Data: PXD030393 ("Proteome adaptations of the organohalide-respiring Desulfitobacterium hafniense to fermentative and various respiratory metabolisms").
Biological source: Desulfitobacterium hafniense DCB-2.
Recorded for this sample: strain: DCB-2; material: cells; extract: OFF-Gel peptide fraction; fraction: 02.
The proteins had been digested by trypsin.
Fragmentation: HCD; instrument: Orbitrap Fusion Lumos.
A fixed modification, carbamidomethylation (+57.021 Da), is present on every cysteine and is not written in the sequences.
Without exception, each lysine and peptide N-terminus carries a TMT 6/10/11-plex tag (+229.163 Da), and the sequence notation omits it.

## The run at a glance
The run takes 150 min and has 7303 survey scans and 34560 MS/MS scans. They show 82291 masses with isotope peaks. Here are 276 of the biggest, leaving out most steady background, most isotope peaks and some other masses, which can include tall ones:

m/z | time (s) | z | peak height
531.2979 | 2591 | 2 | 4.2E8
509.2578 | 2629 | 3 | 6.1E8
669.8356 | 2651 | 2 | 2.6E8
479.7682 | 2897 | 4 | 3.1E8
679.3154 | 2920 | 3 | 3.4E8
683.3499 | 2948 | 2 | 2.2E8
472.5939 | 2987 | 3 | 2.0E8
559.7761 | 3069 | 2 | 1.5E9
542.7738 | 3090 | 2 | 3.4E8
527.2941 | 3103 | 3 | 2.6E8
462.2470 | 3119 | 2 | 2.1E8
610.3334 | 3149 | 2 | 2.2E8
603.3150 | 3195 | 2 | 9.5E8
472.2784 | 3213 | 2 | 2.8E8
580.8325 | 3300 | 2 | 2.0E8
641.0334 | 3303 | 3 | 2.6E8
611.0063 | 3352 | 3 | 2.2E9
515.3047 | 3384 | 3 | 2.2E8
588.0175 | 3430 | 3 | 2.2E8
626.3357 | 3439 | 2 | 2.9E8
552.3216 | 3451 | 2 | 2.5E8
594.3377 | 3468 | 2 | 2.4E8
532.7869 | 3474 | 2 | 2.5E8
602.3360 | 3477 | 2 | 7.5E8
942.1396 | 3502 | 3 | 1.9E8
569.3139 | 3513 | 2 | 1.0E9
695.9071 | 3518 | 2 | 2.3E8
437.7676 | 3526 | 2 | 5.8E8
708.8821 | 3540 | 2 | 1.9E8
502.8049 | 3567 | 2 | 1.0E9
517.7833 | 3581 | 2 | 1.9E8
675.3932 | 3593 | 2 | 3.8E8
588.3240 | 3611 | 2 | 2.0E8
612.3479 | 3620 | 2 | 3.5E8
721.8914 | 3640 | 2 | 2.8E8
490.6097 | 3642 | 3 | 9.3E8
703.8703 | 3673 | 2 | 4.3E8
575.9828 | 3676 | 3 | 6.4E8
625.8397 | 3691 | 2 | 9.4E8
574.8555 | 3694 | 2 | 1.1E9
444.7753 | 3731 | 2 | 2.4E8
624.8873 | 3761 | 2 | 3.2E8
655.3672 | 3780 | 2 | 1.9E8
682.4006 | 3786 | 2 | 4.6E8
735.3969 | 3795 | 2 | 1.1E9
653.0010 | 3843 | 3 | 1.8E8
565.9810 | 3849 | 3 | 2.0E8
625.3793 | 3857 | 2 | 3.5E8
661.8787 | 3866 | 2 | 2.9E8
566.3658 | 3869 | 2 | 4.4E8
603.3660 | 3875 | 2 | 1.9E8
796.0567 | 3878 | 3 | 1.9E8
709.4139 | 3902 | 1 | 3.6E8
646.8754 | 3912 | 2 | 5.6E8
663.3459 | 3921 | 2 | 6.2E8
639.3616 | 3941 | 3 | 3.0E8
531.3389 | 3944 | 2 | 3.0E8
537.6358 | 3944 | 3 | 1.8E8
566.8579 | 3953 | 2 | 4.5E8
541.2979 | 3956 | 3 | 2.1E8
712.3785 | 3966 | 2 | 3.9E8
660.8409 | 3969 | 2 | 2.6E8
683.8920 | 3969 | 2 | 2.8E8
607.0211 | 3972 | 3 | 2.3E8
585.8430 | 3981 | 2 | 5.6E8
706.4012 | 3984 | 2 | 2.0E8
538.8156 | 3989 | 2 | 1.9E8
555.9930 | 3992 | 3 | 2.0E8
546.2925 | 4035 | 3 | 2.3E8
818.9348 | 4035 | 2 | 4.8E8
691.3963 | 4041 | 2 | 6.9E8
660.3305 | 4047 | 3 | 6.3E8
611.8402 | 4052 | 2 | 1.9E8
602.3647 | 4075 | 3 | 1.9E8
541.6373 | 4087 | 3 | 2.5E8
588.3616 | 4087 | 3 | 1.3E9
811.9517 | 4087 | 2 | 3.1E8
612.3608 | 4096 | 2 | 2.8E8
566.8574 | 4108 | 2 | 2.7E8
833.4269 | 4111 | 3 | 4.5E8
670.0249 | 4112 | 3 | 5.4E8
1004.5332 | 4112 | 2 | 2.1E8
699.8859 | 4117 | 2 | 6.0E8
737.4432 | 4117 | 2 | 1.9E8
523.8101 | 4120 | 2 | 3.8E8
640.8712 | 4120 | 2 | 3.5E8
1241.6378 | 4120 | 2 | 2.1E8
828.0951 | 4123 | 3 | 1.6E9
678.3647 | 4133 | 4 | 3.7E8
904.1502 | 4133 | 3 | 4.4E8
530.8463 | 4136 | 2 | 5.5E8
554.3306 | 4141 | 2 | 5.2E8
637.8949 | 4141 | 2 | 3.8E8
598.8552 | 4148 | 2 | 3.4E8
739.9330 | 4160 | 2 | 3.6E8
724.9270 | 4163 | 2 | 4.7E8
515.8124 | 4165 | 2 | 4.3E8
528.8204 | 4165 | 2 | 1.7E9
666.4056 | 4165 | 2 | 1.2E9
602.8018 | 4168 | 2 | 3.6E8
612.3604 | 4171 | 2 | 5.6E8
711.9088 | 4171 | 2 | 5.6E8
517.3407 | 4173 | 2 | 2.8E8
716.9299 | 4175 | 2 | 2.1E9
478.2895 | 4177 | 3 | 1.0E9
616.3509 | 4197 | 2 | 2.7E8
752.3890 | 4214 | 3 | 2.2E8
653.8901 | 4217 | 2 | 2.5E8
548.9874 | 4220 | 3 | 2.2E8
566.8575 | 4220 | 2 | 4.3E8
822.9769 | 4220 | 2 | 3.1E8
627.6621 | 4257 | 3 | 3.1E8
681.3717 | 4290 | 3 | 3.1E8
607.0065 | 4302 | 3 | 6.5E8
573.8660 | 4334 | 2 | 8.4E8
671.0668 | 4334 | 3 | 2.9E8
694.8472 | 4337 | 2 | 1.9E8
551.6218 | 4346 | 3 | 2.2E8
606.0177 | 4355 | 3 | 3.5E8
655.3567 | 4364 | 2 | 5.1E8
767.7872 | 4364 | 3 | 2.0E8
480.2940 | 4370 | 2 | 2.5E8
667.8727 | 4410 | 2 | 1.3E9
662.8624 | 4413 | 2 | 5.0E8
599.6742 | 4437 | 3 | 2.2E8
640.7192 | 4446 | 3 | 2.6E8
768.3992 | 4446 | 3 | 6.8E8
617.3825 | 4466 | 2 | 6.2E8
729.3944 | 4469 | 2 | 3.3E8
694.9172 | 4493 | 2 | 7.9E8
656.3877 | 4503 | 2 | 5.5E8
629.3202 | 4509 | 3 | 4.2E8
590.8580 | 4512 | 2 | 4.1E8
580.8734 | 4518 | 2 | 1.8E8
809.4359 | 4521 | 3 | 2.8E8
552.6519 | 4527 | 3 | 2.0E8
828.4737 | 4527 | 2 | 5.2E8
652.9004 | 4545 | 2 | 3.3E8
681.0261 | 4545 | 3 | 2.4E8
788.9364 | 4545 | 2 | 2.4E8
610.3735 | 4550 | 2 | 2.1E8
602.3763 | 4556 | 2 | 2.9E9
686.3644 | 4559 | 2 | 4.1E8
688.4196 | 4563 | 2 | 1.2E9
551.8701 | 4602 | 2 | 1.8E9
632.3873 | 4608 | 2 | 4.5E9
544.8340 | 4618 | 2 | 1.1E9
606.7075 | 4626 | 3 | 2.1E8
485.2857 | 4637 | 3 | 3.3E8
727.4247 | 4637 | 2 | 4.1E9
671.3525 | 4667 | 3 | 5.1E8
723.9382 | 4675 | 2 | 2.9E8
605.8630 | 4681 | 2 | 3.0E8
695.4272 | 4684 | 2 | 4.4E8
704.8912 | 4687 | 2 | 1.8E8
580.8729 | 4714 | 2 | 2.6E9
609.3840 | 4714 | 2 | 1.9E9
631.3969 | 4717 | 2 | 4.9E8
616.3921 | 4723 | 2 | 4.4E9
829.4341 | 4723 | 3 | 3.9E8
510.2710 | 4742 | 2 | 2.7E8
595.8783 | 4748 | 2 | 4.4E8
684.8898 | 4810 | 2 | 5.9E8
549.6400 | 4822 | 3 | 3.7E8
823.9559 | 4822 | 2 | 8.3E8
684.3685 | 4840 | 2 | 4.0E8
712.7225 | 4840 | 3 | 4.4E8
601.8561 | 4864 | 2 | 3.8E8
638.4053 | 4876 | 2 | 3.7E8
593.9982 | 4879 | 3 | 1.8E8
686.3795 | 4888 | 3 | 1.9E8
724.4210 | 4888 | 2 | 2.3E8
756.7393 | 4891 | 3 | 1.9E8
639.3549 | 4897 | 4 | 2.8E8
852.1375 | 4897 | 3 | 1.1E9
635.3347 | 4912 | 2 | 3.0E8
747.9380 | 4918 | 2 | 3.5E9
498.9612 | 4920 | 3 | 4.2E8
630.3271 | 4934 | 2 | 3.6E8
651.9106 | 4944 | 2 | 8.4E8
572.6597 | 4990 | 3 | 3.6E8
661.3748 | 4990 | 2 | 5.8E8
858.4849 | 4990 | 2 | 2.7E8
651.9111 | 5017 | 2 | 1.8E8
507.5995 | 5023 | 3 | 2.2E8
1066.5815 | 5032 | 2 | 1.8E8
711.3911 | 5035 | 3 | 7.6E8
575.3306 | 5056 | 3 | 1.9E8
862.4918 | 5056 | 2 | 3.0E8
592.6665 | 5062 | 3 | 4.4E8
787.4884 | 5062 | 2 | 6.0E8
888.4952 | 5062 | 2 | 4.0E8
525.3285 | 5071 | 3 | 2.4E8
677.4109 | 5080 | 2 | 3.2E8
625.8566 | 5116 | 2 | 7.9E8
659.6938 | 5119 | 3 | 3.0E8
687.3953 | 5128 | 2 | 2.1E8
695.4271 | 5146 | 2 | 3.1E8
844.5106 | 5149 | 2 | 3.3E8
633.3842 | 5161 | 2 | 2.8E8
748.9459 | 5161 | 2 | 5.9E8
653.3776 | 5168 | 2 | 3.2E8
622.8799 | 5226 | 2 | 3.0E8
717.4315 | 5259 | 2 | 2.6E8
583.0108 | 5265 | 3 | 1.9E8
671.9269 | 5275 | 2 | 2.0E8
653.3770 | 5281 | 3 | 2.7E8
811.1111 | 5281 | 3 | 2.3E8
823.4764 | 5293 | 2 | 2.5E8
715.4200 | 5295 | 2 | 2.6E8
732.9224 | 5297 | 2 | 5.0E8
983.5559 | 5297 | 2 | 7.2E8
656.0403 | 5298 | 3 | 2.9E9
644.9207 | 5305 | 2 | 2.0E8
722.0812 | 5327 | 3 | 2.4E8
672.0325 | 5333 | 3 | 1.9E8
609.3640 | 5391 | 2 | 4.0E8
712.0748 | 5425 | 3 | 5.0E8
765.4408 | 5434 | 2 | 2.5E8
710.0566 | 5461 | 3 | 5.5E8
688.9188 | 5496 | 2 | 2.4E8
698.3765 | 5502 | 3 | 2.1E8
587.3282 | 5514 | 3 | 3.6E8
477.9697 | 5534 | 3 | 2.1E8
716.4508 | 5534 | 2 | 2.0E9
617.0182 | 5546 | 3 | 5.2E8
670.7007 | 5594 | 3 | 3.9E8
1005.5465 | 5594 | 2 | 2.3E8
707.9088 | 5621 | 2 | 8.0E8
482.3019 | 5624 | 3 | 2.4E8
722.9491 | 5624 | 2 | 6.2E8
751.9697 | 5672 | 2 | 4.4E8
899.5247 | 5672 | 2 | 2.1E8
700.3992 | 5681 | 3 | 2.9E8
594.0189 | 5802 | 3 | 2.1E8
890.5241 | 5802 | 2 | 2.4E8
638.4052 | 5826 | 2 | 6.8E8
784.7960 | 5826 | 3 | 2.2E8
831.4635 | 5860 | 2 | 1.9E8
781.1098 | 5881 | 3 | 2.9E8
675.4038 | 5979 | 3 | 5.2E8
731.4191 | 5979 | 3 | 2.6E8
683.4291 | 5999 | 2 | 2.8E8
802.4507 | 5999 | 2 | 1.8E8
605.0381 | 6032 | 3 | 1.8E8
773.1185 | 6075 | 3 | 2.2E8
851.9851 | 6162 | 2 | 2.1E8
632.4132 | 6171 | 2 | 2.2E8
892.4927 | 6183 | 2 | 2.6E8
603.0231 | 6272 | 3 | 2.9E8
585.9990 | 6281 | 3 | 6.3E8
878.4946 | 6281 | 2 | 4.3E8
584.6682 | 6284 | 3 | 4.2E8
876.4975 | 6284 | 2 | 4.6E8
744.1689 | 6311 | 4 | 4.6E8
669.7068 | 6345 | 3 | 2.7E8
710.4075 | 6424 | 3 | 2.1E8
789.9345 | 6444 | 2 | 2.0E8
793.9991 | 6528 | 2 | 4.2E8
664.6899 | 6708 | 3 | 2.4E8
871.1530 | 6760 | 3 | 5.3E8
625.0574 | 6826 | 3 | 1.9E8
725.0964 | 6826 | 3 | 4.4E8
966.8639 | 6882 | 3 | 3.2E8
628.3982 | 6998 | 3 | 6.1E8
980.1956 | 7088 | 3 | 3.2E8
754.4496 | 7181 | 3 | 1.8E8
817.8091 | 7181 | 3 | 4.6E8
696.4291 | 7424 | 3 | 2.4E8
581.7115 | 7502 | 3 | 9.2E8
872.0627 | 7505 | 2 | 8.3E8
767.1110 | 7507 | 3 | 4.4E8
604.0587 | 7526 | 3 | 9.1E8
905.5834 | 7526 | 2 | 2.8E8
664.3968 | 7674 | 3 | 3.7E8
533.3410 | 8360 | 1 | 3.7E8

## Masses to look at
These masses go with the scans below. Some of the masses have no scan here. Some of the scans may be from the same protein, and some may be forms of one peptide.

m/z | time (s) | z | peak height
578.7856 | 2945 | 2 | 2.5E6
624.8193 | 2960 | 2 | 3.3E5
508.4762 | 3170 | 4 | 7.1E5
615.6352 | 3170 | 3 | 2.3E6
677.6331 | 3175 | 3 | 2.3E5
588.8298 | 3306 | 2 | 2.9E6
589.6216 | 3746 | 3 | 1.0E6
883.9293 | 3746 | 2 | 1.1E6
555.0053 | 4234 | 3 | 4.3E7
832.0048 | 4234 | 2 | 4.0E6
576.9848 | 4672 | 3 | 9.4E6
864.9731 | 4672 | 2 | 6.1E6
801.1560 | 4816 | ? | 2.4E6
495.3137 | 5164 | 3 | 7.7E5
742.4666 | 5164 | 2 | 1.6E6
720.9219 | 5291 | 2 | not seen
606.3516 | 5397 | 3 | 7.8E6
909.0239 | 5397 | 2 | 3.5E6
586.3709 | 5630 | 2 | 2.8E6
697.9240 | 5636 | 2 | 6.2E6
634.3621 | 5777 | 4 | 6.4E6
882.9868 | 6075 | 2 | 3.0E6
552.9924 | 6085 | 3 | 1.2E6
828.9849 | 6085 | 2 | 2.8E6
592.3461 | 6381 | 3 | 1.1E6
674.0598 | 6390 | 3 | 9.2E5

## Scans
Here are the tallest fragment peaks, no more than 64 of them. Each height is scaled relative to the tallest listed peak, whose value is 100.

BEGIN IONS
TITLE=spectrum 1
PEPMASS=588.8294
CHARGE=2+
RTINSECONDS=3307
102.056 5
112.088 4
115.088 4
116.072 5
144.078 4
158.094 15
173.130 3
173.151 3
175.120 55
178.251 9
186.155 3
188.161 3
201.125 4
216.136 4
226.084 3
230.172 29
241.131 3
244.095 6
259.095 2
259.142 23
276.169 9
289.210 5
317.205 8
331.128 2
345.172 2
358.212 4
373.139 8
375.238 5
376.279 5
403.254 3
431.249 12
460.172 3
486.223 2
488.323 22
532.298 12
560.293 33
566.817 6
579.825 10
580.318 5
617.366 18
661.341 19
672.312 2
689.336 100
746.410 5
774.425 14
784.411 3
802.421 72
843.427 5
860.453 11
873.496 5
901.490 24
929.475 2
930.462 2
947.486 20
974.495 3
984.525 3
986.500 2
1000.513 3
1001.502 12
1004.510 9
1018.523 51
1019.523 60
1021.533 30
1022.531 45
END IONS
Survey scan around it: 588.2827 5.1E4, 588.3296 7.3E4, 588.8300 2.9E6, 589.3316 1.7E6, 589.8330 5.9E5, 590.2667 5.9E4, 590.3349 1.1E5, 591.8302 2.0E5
Peptide matches:
1. SNEELVTR (prob. 99%)
Annotation: 102.056: E immonium; 112.088: R-NH3 immonium; 158.094: y1-NH3; 173.130: int VT-CO; 175.120: y1; 201.125: int VT; 226.084: int NE-H2O; 230.172: whole tag; 244.095: int NE; 259.095: int EE; 259.142: y2-NH3; 276.169: y2; 289.210: a1; 317.205: b1; 358.212: y3-NH3; 373.139: int NEE; 375.238: y3; 403.254: a2; 431.249: b2; 486.223: int NEEL; 488.323: y4; 532.298: a3; 560.293: b3; 579.825: p-H2O++; 580.318: p-NH3++; 617.366: y5; 661.341: a4; 672.312: b4-NH3; 689.336: b4; 746.410: y6; 774.425: a5; 784.411: b5-H2O; 802.421: b5; 843.427: y7-NH3; 860.453: y7; 873.496: a6; 901.490: b6; 984.525: b7-H2O

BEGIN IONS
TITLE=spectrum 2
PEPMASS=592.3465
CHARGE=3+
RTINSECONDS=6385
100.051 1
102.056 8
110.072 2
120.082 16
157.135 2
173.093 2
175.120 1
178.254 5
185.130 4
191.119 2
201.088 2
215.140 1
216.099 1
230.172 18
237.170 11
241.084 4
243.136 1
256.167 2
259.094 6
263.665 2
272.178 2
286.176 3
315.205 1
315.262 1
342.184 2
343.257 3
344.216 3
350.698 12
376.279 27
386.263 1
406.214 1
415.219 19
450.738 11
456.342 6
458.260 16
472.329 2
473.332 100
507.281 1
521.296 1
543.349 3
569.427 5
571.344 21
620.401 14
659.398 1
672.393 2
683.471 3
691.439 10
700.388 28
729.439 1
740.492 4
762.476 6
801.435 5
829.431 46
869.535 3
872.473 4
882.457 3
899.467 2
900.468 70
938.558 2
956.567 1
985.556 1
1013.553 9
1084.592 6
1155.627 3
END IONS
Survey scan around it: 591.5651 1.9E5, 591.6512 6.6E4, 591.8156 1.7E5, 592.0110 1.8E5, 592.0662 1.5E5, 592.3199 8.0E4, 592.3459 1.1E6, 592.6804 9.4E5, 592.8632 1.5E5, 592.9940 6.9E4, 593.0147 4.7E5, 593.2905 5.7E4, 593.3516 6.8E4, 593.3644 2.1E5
Peptide matches:
1. NNLEEALAAFPK (prob. 99%)
Annotation: 102.056: E immonium; 120.082: F immonium; 157.135: int AL-CO; 173.093: int EA-CO; 185.130: int AL; 201.088: int EA; 215.140: int LE-CO; 230.172: whole tag; 237.170: y2++; 241.084: int EE-H2O; 243.136: int LE; 256.167: int ALA; 259.094: int EE; 344.216: b1; 376.279: y1; 458.260: b2; 473.332: y2; 543.349: a3; 571.344: b3; 620.401: y3; 672.393: a4; 691.439: y4; 700.388: b4; 762.476: y5; 801.435: a5; 829.431: b5; 872.473: a6; 882.457: b6-H2O; 900.468: b6; 985.556: a7; 1013.553: b7; 1084.592: b8; 1155.627: b9

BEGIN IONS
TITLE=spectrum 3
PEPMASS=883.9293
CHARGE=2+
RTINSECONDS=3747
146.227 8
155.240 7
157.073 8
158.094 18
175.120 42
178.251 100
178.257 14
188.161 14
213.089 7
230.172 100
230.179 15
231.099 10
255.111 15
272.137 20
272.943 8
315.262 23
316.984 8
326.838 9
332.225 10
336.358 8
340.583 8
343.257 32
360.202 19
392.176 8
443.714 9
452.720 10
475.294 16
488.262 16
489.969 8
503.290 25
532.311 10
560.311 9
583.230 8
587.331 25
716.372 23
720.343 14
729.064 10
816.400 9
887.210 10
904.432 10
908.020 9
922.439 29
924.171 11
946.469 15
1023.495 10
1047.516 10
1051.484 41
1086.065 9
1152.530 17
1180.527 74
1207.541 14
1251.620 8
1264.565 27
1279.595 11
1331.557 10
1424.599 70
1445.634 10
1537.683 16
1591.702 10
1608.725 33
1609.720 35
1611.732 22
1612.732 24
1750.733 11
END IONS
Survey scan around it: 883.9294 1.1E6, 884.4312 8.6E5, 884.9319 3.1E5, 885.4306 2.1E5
Peptide matches:
1. LCGCTTEEVQANR (prob. 99%)
Annotation: 158.094: y1-NH3; 175.120: y1; 213.089: int TE-H2O; 230.172: whole tag; 231.099: int TE; 272.137: y2-NH3; 315.262: a1; 343.257: b1; 360.202: y3; 475.294: a2; 488.262: y4; 503.290: b2; 532.311: a3; 560.311: b3; 587.331: y5; 716.372: y6; 720.343: b4; 904.432: b6-H2O; 922.439: b6; 946.469: y8; 1023.495: a7; 1047.516: y9; 1051.484: b7; 1152.530: a8; 1180.527: b8; 1207.541: y10; 1264.565: y11; 1279.595: b9; 1424.599: y12

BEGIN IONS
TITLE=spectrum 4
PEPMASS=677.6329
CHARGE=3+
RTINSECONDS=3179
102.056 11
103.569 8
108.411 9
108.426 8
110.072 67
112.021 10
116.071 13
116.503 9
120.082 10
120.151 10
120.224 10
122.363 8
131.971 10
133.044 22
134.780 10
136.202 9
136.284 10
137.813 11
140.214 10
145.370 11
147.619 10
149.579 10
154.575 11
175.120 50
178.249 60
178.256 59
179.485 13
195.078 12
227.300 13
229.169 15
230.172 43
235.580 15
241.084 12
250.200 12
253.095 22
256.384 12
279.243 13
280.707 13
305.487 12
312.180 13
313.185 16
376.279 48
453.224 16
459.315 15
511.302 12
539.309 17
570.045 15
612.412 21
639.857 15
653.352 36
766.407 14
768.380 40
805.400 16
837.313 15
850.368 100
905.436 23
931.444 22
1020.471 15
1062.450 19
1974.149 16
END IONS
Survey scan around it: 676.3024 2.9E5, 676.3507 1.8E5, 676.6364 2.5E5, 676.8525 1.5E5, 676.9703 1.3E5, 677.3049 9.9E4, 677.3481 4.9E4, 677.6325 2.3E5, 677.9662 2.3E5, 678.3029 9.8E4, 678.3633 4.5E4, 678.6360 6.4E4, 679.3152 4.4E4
Peptide matches:
1. M[+15.9949]DFCDPDHDNGAVHR (prob. 98%)
Annotation: 110.072: H immonium; 120.082: F immonium; 133.044: C(cam) immonium; 175.120: y1; 230.172: whole tag; 312.180: y2; 453.224: y8++; 539.309: y5; 653.352: y6; 768.380: y7; 850.368: b5-CH4SO; 905.436: y8; 1020.471: y9; 1062.450: b7-CH4SO

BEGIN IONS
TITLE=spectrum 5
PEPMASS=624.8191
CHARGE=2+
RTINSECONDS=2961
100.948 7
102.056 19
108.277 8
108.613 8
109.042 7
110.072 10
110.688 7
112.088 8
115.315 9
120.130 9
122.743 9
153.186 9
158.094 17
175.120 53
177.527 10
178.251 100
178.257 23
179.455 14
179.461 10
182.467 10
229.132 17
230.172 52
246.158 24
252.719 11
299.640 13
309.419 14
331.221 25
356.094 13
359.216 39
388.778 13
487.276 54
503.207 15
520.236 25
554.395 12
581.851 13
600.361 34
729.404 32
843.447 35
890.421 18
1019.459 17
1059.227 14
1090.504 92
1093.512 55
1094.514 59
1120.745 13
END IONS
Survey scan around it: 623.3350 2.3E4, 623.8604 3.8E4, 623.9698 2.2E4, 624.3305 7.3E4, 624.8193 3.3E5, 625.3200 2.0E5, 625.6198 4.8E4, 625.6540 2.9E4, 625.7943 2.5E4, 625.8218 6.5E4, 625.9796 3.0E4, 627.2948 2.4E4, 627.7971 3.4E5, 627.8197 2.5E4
Peptide matches:
1. EQIENCAR (prob. 99%)
Annotation: 102.056: E immonium; 112.088: R-NH3 immonium; 158.094: y1-NH3; 175.120: y1; 229.132: y2-NH3; 230.172: whole tag; 246.158: y2; 331.221: a1; 359.216: b1; 487.276: b2; 503.207: y4-NH3; 520.236: y4; 600.361: b3; 729.404: b4; 843.447: b5; 890.421: y7

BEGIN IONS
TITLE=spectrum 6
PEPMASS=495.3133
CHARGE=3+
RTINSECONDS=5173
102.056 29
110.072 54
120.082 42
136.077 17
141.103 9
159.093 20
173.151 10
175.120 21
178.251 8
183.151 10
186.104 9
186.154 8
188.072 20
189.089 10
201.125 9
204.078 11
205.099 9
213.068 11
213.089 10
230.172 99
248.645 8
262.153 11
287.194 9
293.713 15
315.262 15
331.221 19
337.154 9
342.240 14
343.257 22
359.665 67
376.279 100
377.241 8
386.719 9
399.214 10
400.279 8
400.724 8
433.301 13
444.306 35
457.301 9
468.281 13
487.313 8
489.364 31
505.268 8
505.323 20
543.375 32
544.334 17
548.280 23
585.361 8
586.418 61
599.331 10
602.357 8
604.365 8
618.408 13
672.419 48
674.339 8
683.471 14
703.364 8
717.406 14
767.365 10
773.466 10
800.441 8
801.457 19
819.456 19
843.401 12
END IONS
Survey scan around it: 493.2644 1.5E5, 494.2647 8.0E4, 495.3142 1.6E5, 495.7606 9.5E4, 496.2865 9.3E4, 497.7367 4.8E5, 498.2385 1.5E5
Peptide matches:
1. TLVEEPPLK (prob. 99%)
Annotation: 102.056: E immonium; 230.172: whole tag; 293.713: y3++; 331.221: b1; 342.240: y4++; 376.279: y1; 444.306: b2; 489.364: y2; 543.375: b3; 586.418: y3; 672.419: b4; 683.471: y4; 773.466: a5; 801.457: b5

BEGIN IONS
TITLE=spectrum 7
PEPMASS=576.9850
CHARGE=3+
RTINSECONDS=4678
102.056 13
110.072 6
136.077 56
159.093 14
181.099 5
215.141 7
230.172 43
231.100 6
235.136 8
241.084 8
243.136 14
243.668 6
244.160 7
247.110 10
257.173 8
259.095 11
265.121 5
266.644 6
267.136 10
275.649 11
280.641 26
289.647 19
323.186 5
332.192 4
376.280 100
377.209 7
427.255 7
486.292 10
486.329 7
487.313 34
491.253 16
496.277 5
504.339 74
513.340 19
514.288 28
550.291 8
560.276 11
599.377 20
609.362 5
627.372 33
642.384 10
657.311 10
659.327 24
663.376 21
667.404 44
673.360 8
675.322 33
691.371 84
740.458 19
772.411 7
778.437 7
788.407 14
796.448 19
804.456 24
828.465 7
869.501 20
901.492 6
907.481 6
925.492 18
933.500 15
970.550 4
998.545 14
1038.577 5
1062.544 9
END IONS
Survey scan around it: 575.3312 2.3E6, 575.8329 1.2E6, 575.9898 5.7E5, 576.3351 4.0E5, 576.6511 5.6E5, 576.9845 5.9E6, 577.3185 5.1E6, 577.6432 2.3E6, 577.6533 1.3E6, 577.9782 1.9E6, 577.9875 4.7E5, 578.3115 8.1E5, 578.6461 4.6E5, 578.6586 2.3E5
Peptide matches:
1. M[+15.9949]NSIIEEYQK (prob. 99%)
Annotation: 102.056: E immonium; 136.077: Y immonium; 215.141: int IE-CO; 230.172: whole tag; 231.100: int EE-CO; 241.084: int EE-H2O; 243.136: int IE; 244.160: y2-NH3++; 259.095: int EE; 376.280: y1; 377.209: b1; 427.255: b2-CH4SO; 486.329: y2-H2O; 487.313: y2-NH3; 491.253: b2; 504.339: y2; 514.288: b3-CH4SO; 550.291: a3; 560.276: b3-H2O; 627.372: b4-CH4SO; 663.376: a4; 667.404: y3; 673.360: b4-H2O; 691.371: b4; 740.458: b5-CH4SO; 778.437: y4-H2O; 796.448: y4; 804.456: b5; 869.501: b6-CH4SO; 907.481: y5-H2O; 925.492: y5; 933.500: b6; 998.545: b7-CH4SO; 1038.577: y6; 1062.544: b7

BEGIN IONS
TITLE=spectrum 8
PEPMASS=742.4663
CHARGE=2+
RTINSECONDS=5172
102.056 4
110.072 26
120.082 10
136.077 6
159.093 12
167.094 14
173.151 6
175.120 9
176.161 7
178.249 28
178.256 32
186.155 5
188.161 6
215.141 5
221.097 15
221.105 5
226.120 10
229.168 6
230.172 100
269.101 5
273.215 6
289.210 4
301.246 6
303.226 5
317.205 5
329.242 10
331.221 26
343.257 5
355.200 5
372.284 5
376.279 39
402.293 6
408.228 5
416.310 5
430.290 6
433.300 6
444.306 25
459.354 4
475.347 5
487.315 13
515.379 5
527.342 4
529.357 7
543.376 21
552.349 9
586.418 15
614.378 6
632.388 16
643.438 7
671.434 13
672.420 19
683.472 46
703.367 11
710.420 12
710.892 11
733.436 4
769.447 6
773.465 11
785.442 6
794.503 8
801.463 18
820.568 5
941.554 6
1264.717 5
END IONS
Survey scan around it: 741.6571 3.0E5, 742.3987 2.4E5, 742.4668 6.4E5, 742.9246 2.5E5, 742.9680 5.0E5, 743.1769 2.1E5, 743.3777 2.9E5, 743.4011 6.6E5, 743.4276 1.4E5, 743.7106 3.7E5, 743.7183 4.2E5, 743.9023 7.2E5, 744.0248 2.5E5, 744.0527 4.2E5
Same neutral mass as scan 6, in a different charge state and at about the same time. Shared peaks include that scan's b1, b2, b3, b4, b5, y1, y3 and y4.
Peptide matches:
1. TLVEEPPLK (prob. 99%)
Annotation: 102.056: E immonium; 230.172: whole tag; 303.226: a1; 331.221: b1; 376.279: y1; 416.310: a2; 444.306: b2; 515.379: a3; 543.376: b3; 586.418: y3; 672.420: b4; 683.472: y4; 773.465: a5; 794.503: y5-H2O; 801.463: b5; 941.554: y6

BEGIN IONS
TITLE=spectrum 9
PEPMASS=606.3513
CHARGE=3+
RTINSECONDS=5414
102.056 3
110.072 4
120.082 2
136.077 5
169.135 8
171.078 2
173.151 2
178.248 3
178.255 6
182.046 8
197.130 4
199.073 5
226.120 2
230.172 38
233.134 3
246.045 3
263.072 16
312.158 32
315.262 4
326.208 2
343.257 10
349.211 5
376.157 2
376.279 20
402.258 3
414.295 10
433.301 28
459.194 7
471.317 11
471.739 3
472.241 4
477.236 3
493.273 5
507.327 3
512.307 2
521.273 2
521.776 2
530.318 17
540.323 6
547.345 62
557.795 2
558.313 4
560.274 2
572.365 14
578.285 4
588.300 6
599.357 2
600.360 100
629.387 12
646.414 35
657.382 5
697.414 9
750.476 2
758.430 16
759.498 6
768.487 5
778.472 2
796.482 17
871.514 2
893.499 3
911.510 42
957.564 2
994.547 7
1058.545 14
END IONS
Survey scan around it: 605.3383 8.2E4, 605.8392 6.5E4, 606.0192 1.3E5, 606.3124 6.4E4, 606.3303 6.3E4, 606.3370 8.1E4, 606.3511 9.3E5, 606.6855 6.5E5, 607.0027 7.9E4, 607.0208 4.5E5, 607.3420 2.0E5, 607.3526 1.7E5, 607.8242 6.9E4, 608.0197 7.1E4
Peptide matches:
1. LAGEPVDM[+15.9949]IVNGK (prob. 99%)
Annotation: 102.056: E immonium; 169.135: int PV-CO; 197.130: int PV; 230.172: whole tag; 263.072: int DM[+15.9949]; 312.158: int PVD; 315.262: a1; 343.257: b1; 376.157: int DM[+15.9949]I; 376.279: y1; 414.295: b2; 433.301: y2; 459.194: int PVDM[+15.9949]; 471.317: b3; 530.318: y3-NH3; 547.345: y3; 572.365: a4; 600.360: b4; 629.387: y4-NH3; 646.414: y4; 697.414: b5; 759.498: y5; 768.487: a6; 778.472: b6-H2O; 796.482: b6; 893.499: b7-H2O; 911.510: b7; 957.564: y7-CH4SO; 994.547: b8-CH4SO; 1058.545: b8

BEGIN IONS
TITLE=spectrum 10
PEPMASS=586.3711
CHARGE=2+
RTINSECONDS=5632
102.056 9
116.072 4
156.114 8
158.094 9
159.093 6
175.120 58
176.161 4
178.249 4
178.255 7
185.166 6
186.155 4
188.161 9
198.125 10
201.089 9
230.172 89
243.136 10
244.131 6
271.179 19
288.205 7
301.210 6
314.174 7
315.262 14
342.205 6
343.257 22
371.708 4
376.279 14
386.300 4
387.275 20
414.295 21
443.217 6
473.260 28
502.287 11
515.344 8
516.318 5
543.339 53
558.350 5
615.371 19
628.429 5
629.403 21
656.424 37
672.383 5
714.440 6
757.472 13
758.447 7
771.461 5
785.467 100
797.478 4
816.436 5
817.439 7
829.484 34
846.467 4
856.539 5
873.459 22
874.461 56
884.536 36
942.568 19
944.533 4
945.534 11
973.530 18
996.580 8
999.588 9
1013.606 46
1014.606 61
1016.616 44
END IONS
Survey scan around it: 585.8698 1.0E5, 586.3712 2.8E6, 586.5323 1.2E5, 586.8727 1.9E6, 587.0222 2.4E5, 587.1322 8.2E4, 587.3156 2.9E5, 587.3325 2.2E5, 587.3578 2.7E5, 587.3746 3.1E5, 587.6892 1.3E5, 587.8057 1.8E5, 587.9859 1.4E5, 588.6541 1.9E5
Peptide matches:
1. LAELEVIR (prob. 99%)
Annotation: 102.056: E immonium; 158.094: y1-NH3; 175.120: y1; 201.089: int AE; 230.172: whole tag; 243.136: int EL; 271.179: y2-NH3; 288.205: y2; 314.174: int AEL; 315.262: a1; 342.205: int LEV; 343.257: b1; 386.300: a2; 387.275: y3; 414.295: b2; 443.217: int AELE; 515.344: a3; 516.318: y4; 543.339: b3; 628.429: a4; 629.403: y5; 656.424: b4; 757.472: a5; 758.447: y6; 785.467: b5; 829.484: y7; 856.539: a6; 884.536: b6

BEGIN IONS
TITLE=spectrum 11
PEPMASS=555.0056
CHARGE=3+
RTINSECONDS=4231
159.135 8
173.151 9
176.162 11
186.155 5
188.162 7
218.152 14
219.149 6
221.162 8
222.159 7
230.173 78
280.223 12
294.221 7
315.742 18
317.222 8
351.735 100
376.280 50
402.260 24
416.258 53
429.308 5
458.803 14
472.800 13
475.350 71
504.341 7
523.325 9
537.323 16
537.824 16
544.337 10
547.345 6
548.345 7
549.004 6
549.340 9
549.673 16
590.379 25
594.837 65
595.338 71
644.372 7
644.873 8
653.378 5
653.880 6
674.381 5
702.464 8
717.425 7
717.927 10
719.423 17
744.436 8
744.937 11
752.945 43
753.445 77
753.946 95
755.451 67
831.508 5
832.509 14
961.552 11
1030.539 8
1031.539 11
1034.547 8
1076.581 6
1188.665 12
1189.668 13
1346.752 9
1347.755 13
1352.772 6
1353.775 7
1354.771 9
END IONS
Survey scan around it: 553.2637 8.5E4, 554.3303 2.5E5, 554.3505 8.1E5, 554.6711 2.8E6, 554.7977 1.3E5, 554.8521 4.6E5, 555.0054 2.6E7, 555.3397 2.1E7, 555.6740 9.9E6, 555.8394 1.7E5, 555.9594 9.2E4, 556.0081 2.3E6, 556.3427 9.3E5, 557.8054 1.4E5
Peptide matches:
1. KDELEDVK (prob. 99%)
Annotation: 230.173: whole tag; 294.221: b1++; 351.735: b2++; 376.280: y1; 416.258: b3++; 472.800: b4++; 475.350: y2; 537.323: b5++; 537.824: b5++ M+1; 549.004: p-H2O+++; 549.340: p-H2O+++ M+1; 549.673: p-H2O+++ M+2; 590.379: y3; 594.837: b6++; 595.338: b6++ M+1; 644.372: b7++; 644.873: b7++ M+1; 702.464: b2; 719.423: y4; 831.508: b3; 832.509: y5; 961.552: y6; 1076.581: y7; 1188.665: b6; 1189.668: b6 M+1

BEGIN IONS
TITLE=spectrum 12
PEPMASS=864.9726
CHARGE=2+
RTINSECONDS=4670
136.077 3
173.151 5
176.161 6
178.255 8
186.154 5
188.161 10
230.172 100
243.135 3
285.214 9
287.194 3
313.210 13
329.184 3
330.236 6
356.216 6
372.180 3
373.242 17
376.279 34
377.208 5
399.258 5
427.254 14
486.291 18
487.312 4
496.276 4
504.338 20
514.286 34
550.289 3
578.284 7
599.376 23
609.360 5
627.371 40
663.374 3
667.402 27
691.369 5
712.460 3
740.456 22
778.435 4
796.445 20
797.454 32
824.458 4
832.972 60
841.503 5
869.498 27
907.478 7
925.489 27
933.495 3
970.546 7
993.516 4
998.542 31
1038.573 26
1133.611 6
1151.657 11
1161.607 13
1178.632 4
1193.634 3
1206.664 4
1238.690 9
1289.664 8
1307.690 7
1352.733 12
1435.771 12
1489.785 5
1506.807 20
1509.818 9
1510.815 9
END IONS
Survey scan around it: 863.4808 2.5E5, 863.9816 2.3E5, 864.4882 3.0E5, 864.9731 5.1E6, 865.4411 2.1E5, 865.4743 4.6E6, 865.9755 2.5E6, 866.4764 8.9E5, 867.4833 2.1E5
The same neutral mass as scan 7, at another charge and at about the same time. Shared peaks include that scan's b4, b6, y1, y2, y3, y4, y5 and y6.
Peptide matches:
1. M[+15.9949]NSIIEEYQK (prob. 99%)
Annotation: 136.077: Y immonium; 230.172: whole tag; 372.180: int IEE; 376.279: y1; 377.208: b1; 427.254: b2-CH4SO; 487.312: y2-NH3; 504.338: y2; 514.286: b3-CH4SO; 550.289: a3; 578.284: b3; 627.371: b4-CH4SO; 663.374: a4; 667.402: y3; 691.369: b4; 740.456: b5-CH4SO; 778.435: y4-H2O; 796.445: y4; 832.972: p-CH4SO++; 869.498: b6-CH4SO; 907.478: y5-H2O; 925.489: y5; 933.495: b6; 998.542: b7-CH4SO; 1038.573: y6; 1151.657: y7; 1161.607: b8-CH4SO; 1238.690: y8; 1289.664: b9-CH4SO; 1352.733: y9

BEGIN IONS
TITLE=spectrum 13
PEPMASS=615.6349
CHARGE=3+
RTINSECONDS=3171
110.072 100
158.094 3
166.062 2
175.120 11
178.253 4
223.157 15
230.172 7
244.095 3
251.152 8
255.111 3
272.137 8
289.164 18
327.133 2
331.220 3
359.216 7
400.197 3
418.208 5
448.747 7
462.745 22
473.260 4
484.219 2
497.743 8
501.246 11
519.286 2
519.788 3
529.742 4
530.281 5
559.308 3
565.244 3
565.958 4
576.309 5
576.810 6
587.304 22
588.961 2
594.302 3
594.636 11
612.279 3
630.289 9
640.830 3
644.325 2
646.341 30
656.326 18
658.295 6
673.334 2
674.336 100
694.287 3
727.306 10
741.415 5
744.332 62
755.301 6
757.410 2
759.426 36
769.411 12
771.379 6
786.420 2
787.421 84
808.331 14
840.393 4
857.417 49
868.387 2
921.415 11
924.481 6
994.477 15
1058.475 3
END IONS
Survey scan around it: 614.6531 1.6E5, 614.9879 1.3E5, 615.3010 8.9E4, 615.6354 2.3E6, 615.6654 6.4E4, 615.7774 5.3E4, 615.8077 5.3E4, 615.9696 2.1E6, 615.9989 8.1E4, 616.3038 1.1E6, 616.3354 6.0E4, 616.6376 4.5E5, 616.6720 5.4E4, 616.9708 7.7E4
Peptide matches:
1. ENGGSIHINEM[+15.9949]ENR (prob. 99%)
Annotation: 110.072: H immonium; 158.094: y1-NH3; 175.120: y1; 223.157: int IH-CO; 230.172: whole tag; 244.095: int NE; 251.152: int IH; 272.137: y2-NH3; 289.164: y2; 331.220: a1; 359.216: b1; 400.197: y3-H2O; 418.208: y3; 462.745: b7++; 473.260: b2; 497.743: y8-CH4SO++; 501.246: y4-CH4SO; 519.286: b8++; 519.788: b8++ M+1; 529.742: y8++; 530.281: b3; 559.308: a4; 565.244: y4; 576.309: b9++; 576.810: b9++ M+1; 587.304: b4; 594.302: p-CH4SO+++; 630.289: y5-CH4SO; 640.830: b10++; 646.341: a5; 656.326: b5-H2O; 674.336: b5; 694.287: y5; 744.332: y6-CH4SO; 759.426: a6; 769.411: b6-H2O; 787.421: b6; 808.331: y6; 857.417: y7-CH4SO; 921.415: y7; 924.481: b7; 994.477: y8-CH4SO; 1058.475: y8

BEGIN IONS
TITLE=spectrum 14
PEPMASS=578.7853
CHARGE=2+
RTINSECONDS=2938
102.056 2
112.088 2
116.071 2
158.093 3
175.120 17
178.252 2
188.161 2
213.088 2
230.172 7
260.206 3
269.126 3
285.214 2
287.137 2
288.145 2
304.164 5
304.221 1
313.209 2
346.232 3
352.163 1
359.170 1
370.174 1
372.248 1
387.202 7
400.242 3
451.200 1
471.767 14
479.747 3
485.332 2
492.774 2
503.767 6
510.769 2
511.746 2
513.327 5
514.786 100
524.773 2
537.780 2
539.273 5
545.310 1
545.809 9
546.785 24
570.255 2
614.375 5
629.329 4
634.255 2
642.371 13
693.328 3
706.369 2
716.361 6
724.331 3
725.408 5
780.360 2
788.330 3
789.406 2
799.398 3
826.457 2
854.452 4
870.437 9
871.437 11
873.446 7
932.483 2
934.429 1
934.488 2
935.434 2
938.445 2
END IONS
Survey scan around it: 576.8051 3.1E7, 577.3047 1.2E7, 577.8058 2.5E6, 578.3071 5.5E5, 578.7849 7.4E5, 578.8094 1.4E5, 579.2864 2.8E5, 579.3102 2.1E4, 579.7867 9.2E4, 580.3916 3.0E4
Peptide matches:
1. M[+15.9949]SLEM[+15.9949]ER (prob. 90%)
Annotation: 102.056: E immonium; 112.088: R-NH3 immonium; 158.093: y1-NH3; 175.120: y1; 230.172: whole tag; 287.137: y2-NH3; 304.164: y2; 387.202: y3-CH4SO; 400.242: b2-CH4SO; 451.200: y3; 513.327: b3-CH4SO; 546.785: p-CH4SO++; 629.329: y5-CH4SO; 642.371: b4-CH4SO; 693.328: y5; 706.369: b4; 716.361: y6-CH4SO; 780.360: y6; 789.406: b5-CH4SO

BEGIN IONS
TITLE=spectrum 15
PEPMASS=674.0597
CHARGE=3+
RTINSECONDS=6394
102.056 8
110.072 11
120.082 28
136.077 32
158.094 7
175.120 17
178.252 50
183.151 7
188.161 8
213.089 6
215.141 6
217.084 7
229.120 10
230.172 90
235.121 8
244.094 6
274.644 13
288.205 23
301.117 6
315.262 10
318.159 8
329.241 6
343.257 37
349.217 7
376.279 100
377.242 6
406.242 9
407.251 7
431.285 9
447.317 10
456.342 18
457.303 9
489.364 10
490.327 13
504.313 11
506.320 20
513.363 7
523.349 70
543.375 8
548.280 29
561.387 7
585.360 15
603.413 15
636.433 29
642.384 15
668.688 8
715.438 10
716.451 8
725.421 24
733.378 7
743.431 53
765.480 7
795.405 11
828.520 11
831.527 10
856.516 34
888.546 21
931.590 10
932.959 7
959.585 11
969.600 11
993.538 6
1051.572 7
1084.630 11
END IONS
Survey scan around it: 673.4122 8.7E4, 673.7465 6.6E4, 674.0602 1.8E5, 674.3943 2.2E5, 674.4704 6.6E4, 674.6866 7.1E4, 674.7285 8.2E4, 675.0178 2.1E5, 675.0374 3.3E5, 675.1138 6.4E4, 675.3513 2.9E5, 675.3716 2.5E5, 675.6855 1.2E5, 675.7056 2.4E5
Peptide matches:
1. LNQGTLLDGNELFK (prob. 99%)
Annotation: 102.056: E immonium; 120.082: F immonium; 215.141: int TL; 229.120: int LD; 230.172: whole tag; 244.094: int NE; 301.117: int GNE; 315.262: a1; 343.257: b1; 376.279: y1; 457.303: b2; 506.320: y2-NH3; 523.349: y2; 585.360: b3; 636.433: y3; 642.384: b4; 715.438: a5; 725.421: b5-H2O; 743.431: b5; 765.480: y4; 828.520: a6; 856.516: b6; 969.600: b7; 1051.572: y7; 1084.630: b8

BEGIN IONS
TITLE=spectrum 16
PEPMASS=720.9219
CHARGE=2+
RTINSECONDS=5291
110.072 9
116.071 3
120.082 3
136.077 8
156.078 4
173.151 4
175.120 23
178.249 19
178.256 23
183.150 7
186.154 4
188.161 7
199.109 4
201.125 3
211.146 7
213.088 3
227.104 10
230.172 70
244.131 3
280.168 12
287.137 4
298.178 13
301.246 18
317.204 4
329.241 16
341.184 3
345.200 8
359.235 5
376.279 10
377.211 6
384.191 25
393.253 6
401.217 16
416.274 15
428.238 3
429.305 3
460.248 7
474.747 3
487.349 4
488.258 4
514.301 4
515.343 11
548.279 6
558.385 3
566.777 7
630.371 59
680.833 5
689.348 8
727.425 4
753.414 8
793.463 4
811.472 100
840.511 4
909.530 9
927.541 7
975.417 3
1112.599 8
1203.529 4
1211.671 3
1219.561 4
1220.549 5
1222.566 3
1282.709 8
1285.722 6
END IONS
Peptide matches:
1. VSVDPISIPER (prob. 99%)
Annotation: 175.120: y1; 183.150: int PI-CO; 199.109: int PE-CO; 201.125: int IS; 211.146: int PI; 213.088: int DP; 227.104: int PE; 230.172: whole tag; 280.168: int PIS-H2O; 287.137: y2-NH3; 298.178: int PIS; 301.246: a1; 329.241: b1; 384.191: y3-NH3; 401.217: y3; 416.274: b2; 487.349: a3; 514.301: y4; 515.343: b3; 630.371: b4; 727.425: b5; 793.463: y7-H2O; 811.472: y7; 840.511: b6; 909.530: b7-H2O; 927.541: b7; 1112.599: y10

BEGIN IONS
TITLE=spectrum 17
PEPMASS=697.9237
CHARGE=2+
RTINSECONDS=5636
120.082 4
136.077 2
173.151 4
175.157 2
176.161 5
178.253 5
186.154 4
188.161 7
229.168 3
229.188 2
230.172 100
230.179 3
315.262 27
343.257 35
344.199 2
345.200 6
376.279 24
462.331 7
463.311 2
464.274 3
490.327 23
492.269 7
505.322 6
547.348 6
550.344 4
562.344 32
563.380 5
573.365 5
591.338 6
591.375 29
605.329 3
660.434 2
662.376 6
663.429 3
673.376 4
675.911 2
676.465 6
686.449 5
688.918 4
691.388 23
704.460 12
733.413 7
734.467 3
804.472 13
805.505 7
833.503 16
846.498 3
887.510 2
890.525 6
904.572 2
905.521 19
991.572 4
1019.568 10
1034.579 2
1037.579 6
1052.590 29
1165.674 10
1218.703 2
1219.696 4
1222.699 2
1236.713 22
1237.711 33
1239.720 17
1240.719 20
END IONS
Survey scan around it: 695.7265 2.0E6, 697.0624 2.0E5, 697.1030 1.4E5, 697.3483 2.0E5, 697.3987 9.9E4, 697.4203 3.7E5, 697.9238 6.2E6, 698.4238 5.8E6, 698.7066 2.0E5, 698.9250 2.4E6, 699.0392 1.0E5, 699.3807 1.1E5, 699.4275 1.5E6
Peptide matches:
1. LFTIEGEK (prob. 99%)
Annotation: 120.082: F immonium; 230.172: whole tag; 315.262: a1; 343.257: b1; 376.279: y1; 462.331: a2; 490.327: b2; 505.322: y2; 562.344: y3; 563.380: a3; 573.365: b3-H2O; 591.375: b3; 673.376: y4-H2O; 676.465: a4; 686.449: b4-H2O; 688.918: p-H2O++; 691.388: y4; 704.460: b4; 804.472: y5; 805.505: a5; 833.503: b5; 887.510: y6-H2O; 890.525: b6; 905.521: y6; 991.572: a7; 1019.568: b7; 1034.579: y7-H2O; 1052.590: y7

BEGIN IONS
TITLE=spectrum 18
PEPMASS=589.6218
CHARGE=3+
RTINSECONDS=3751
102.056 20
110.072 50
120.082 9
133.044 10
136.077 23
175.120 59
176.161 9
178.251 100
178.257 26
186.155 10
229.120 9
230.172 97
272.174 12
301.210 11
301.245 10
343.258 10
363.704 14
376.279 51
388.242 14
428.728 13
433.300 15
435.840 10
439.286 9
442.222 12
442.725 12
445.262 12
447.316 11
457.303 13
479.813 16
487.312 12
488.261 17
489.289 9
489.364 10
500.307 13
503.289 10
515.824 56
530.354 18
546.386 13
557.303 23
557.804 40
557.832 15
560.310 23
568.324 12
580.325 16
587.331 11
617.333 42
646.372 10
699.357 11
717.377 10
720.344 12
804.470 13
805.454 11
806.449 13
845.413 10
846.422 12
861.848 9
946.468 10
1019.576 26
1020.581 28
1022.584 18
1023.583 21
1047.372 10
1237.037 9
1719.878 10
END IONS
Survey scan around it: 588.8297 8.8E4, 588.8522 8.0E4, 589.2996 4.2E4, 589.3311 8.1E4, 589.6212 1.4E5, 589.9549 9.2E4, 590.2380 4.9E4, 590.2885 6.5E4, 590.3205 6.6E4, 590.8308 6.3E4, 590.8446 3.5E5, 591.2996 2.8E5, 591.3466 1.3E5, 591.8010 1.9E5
The same neutral mass as scan 3, in a different charge state and at about the same time. Shared peaks include scan 3's b1, b2, b3, b4, y1, y4, y5 and y8.
Peptide matches:
1. LCGCTTEEVQANR (prob. 90%)
Annotation: 102.056: E immonium; 133.044: C(cam) immonium; 175.120: y1; 230.172: whole tag; 343.258: b1; 488.261: y4; 503.289: b2; 560.310: b3; 587.331: y5; 720.344: b4; 845.413: y7; 946.468: y8

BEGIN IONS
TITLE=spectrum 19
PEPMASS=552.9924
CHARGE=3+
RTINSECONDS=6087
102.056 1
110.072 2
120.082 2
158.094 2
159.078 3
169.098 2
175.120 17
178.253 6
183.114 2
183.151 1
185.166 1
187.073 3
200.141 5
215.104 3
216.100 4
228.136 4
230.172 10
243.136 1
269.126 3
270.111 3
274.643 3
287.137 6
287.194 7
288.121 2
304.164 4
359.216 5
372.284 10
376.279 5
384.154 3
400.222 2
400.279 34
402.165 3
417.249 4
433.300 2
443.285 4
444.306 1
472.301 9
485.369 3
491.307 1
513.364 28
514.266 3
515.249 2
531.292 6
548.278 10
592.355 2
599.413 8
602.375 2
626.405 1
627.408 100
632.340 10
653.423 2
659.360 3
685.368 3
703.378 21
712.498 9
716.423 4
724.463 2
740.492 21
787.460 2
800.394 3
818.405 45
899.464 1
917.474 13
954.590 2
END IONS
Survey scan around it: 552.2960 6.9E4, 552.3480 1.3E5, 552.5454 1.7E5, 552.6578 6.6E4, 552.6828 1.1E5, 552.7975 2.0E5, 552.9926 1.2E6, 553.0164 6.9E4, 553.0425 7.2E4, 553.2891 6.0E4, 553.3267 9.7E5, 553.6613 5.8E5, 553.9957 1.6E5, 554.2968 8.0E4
Peptide matches:
1. GIINIVDATNIER (prob. 99%)
Annotation: 102.056: E immonium; 158.094: y1-NH3; 159.078: int DA-CO; 175.120: y1; 187.073: int DA; 200.141: int IN-CO; 215.104: int VD; 216.100: int TN; 228.136: int IN; 230.172: whole tag; 243.136: int IE; 270.111: int DAT-H2O; 287.137: y2-NH3; 287.194: b1; 288.121: int DAT; 304.164: y2; 372.284: a2; 400.222: y3-NH3; 400.279: b2; 402.165: int DATN; 417.249: y3; 485.369: a3; 513.364: b3; 514.266: y4-NH3; 531.292: y4; 599.413: a4; 627.408: b4; 632.340: y5; 685.368: y6-H2O; 703.378: y6; 712.498: a5; 740.492: b5; 800.394: y7-H2O; 818.405: y7; 899.464: y8-H2O; 917.474: y8; 954.590: b7

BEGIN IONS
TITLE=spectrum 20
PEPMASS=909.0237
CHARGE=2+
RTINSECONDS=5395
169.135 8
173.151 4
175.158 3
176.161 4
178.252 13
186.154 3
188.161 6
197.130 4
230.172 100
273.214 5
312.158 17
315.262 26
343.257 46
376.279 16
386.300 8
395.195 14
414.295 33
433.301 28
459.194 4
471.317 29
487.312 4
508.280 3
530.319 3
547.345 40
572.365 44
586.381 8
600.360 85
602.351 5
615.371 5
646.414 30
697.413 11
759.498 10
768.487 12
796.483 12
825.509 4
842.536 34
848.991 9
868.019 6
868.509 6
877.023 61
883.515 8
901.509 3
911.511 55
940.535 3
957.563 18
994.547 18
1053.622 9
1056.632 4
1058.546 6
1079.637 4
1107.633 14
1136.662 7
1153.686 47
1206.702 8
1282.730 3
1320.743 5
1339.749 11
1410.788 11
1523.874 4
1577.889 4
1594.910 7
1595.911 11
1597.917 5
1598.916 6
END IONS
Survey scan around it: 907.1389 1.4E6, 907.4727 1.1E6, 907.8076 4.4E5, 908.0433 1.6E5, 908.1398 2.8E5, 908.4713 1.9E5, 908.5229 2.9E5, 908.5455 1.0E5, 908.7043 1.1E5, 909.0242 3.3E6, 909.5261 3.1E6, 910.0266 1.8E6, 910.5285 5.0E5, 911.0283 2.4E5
Same neutral mass as scan 9, in a different charge state and at about the same time. Recurring here: scan 9's b6, b7, b8, y1, y2, y3, y4 and y5.
Peptide matches:
1. LAGEPVDM[+15.9949]IVNGK (prob. 99%)
Annotation: 169.135: int PV-CO; 197.130: int PV; 230.172: whole tag; 312.158: int PVD; 315.262: a1; 343.257: b1; 376.279: y1; 386.300: a2; 414.295: b2; 433.301: y2; 459.194: int PVDM[+15.9949]; 471.317: b3; 530.319: y3-NH3; 547.345: y3; 572.365: a4; 600.360: b4; 646.414: y4; 697.413: b5; 759.498: y5; 768.487: a6; 796.483: b6; 842.536: y6-CH4SO; 877.023: p-CH4SO++; 883.515: a7; 911.511: b7; 957.563: y7-CH4SO; 994.547: b8-CH4SO; 1056.632: y8-CH4SO; 1058.546: b8; 1107.633: b9-CH4SO; 1153.686: y9-CH4SO; 1206.702: b10-CH4SO; 1282.730: y10-CH4SO; 1320.743: b11-CH4SO; 1339.749: y11-CH4SO; 1410.788: y12-CH4SO

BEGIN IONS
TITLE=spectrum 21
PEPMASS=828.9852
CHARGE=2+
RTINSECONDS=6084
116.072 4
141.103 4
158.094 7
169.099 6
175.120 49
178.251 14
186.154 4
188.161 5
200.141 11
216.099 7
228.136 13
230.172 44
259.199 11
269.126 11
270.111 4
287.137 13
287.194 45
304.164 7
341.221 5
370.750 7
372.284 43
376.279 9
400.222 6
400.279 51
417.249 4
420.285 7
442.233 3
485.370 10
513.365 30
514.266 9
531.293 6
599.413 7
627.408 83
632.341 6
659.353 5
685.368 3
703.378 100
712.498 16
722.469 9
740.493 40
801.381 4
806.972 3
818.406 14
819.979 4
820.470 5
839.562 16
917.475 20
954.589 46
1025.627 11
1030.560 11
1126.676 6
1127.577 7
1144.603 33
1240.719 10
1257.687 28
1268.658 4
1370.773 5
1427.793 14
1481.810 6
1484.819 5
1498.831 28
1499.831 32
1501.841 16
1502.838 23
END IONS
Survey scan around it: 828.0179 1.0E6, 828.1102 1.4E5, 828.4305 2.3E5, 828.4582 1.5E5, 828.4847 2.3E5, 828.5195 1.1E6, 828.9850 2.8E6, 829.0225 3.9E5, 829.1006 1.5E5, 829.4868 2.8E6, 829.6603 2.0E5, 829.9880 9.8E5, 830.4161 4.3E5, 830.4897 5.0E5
Same neutral mass as scan 19, in a different charge state and at about the same time. Recurring here: scan 19's y1, y2, y3, y4, y5, y6, y7 and y8.
Peptide matches:
1. GIINIVDATNIER (prob. 99%)
Annotation: 158.094: y1-NH3; 175.120: y1; 200.141: int IN-CO; 216.099: int TN; 228.136: int IN; 230.172: whole tag; 259.199: a1; 287.137: y2-NH3; 287.194: b1; 304.164: y2; 341.221: int IIN; 372.284: a2; 400.222: y3-NH3; 400.279: b2; 417.249: y3; 442.233: int NIVD; 485.370: a3; 513.365: b3; 514.266: y4-NH3; 531.293: y4; 599.413: a4; 627.408: b4; 632.341: y5; 685.368: y6-H2O; 703.378: y6; 712.498: a5; 740.493: b5; 801.381: y7-NH3; 818.406: y7; 819.979: p-H2O++; 820.470: p-NH3++; 839.562: b6; 917.475: y8; 954.589: b7; 1025.627: b8; 1030.560: y9; 1126.676: b9; 1127.577: y10-NH3; 1144.603: y10; 1240.719: b10; 1257.687: y11; 1370.773: y12

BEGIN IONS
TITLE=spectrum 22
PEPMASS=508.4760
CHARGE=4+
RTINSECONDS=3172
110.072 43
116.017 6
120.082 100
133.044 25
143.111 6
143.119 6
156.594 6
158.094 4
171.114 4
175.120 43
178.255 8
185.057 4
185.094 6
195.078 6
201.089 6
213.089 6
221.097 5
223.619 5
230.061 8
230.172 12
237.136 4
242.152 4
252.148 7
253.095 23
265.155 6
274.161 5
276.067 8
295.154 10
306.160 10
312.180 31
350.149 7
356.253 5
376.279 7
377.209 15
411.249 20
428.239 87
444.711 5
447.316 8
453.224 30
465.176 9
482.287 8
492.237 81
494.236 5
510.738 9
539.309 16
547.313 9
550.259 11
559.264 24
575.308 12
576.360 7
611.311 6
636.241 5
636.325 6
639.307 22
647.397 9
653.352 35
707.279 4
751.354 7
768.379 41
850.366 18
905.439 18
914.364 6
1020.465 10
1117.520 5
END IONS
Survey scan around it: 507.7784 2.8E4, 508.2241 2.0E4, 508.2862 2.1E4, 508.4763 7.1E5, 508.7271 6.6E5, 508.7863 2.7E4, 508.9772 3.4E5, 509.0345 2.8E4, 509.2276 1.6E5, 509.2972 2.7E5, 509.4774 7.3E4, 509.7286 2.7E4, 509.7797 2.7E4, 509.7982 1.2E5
Same neutral mass as scan 4, in a different charge state and at about the same time. Shared peaks include scan 4's y1, y2, y5, y6, y7, y8, y8++ and y9.
Peptide matches:
1. M[+15.9949]DFCDPDHDNGAVHR (prob. 99%)
Annotation: 110.072: H immonium; 120.082: F immonium; 133.044: C(cam) immonium; 143.119: int AV-CO; 156.594: y2++; 158.094: y1-NH3; 171.114: int AV; 175.120: y1; 185.094: int DP-CO; 213.089: int DP; 230.172: whole tag; 237.136: int VH; 253.095: int DH; 276.067: int CD; 295.154: y2-NH3; 312.180: y2; 350.149: int PDH; 377.209: b1; 411.249: y3; 428.239: b2-CH4SO; 444.711: y8-NH3++; 453.224: y8++; 465.176: int DPDH; 482.287: y4; 492.237: b2; 510.738: y9++; 539.309: y5; 550.259: y10-H2O++; 559.264: y10++; 575.308: b3-CH4SO; 611.311: a3; 636.241: int PDHDNG; 636.325: y6-NH3; 639.307: b3; 653.352: y6; 751.354: y7-NH3; 768.379: y7; 850.366: b5-CH4SO; 905.439: y8; 914.364: b5; 1020.465: y9; 1117.520: y10

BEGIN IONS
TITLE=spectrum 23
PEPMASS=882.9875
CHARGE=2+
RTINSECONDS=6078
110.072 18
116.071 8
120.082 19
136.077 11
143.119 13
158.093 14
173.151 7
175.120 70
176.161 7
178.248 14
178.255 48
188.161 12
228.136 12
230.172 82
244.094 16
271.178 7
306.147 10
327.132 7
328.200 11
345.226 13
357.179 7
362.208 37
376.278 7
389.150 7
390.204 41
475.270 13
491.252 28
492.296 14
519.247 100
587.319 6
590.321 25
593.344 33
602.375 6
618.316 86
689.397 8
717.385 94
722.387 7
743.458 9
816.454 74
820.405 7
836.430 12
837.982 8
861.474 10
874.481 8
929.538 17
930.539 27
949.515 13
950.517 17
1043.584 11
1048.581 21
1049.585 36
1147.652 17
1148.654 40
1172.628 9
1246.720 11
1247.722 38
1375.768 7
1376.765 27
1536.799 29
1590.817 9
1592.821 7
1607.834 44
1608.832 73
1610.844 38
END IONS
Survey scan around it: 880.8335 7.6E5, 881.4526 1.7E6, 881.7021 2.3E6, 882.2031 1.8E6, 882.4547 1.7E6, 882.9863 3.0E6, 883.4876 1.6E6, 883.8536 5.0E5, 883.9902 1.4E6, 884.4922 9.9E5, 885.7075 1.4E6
Peptide matches:
1. CEVVVINETFGIR (prob. 99%)
Annotation: 120.082: F immonium; 158.093: y1-NH3; 175.120: y1; 228.136: int IN; 230.172: whole tag; 244.094: int NE; 271.178: y2-NH3; 306.147: int TFG; 328.200: y3-NH3; 345.226: y3; 357.179: int INE; 362.208: a1; 390.204: b1; 475.270: y4-NH3; 491.252: a2; 492.296: y4; 519.247: b2; 590.321: a3; 593.344: y5; 618.316: b3; 717.385: b4; 722.387: y6; 816.454: b5; 836.430: y7; 929.538: b6; 949.515: y8; 1043.584: b7; 1048.581: y9; 1147.652: y10; 1172.628: b8; 1246.720: y11; 1375.768: y12

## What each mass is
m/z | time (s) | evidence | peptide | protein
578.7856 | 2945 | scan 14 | M[+15.9949]SLEM[+15.9949]ER | recF
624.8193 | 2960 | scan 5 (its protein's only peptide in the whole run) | EQIENCAR | DEAD_2 domain protein (B8FYP7) (rests on one peptide)
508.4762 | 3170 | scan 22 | M[+15.9949]DFCDPDHDNGAVHR | Ferrous iron transport protein B (B8G0U1)
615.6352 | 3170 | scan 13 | ENGGSIHINEM[+15.9949]ENR | Ferrous iron transport protein B (B8G0U1)
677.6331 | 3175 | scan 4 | M[+15.9949]DFCDPDHDNGAVHR | Ferrous iron transport protein B (B8G0U1)
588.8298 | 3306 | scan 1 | SNEELVTR | Ferrous iron transport protein B (B8G0U1)
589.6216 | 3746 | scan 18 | LCGCTTEEVQANR | nnrD
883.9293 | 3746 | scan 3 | LCGCTTEEVQANR | nnrD
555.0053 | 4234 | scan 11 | KDELEDVK | Probable butyrate:acetyl-CoA coenzyme A-transferase (B8FXG2)
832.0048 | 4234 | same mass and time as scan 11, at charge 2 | KDELEDVK | Probable butyrate:acetyl-CoA coenzyme A-transferase (B8FXG2)
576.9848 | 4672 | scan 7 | M[+15.9949]NSIIEEYQK | Probable butyrate:acetyl-CoA coenzyme A-transferase (B8FXG2)
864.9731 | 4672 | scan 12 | M[+15.9949]NSIIEEYQK | Probable butyrate:acetyl-CoA coenzyme A-transferase (B8FXG2)
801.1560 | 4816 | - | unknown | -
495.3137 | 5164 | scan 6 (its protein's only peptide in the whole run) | TLVEEPPLK | Protein DltD (B8FZF3) (rests on one peptide)
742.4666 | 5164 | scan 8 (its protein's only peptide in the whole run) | TLVEEPPLK | Protein DltD (B8FZF3) (rests on one peptide)
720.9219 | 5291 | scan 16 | VSVDPISIPER | nnrD
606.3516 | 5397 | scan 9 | LAGEPVDM[+15.9949]IVNGK | CheC, inhibitor of MCP methylation / FliN fusion protein (B8FTQ8)
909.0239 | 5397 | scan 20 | LAGEPVDM[+15.9949]IVNGK | CheC, inhibitor of MCP methylation / FliN fusion protein (B8FTQ8)
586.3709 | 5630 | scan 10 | LAELEVIR | recF
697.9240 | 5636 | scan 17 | LFTIEGEK | nnrD
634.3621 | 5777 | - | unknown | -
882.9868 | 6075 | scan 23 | CEVVVINETFGIR | CheC, inhibitor of MCP methylation / FliN fusion protein (B8FTQ8)
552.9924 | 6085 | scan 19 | GIINIVDATNIER | Ferrous iron transport protein B (B8G0U1)
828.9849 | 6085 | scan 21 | GIINIVDATNIER | Ferrous iron transport protein B (B8G0U1)
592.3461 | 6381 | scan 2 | NNLEEALAAFPK | recF
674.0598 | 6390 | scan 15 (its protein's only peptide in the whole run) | LNQGTLLDGNELFK | ATPase (B8FR21) (rests on one peptide)

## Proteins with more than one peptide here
- Scans 1, 4, 13, 19, 21 and 22: 4 peptides of Ferrous iron transport protein B (Dhaf_0292, B8G0U1). These scans cover residues 178-185, 195-207, 234-247 and 283-297 of its 784 residues.
- Scans 2, 10 and 14: 3 peptides of DNA replication and repair protein RecF (recF, B8FXW8). These scans cover residues 231-242, 248-254 and 293-300 of its 365 residues.
- Scans 3, 16, 17 and 18: 3 peptides of Bifunctional NAD(P)H-hydrate repair enzyme (nnrD, B8G279). These scans cover residues 111-118, 212-222 and 398-410 of its 521 residues.
- Scans 7, 11 and 12: 2 peptides of Probable butyrate:acetyl-CoA coenzyme A-transferase (Dhaf_2858, B8FXG2). These scans cover residues 1-10 and 48-55 of its 446 residues.
- Scans 9, 20 and 23: 2 peptides of CheC, inhibitor of MCP methylation / FliN fusion protein (Dhaf_4142, B8FTQ8). These scans cover residues 370-382 and 387-399 of its 417 residues.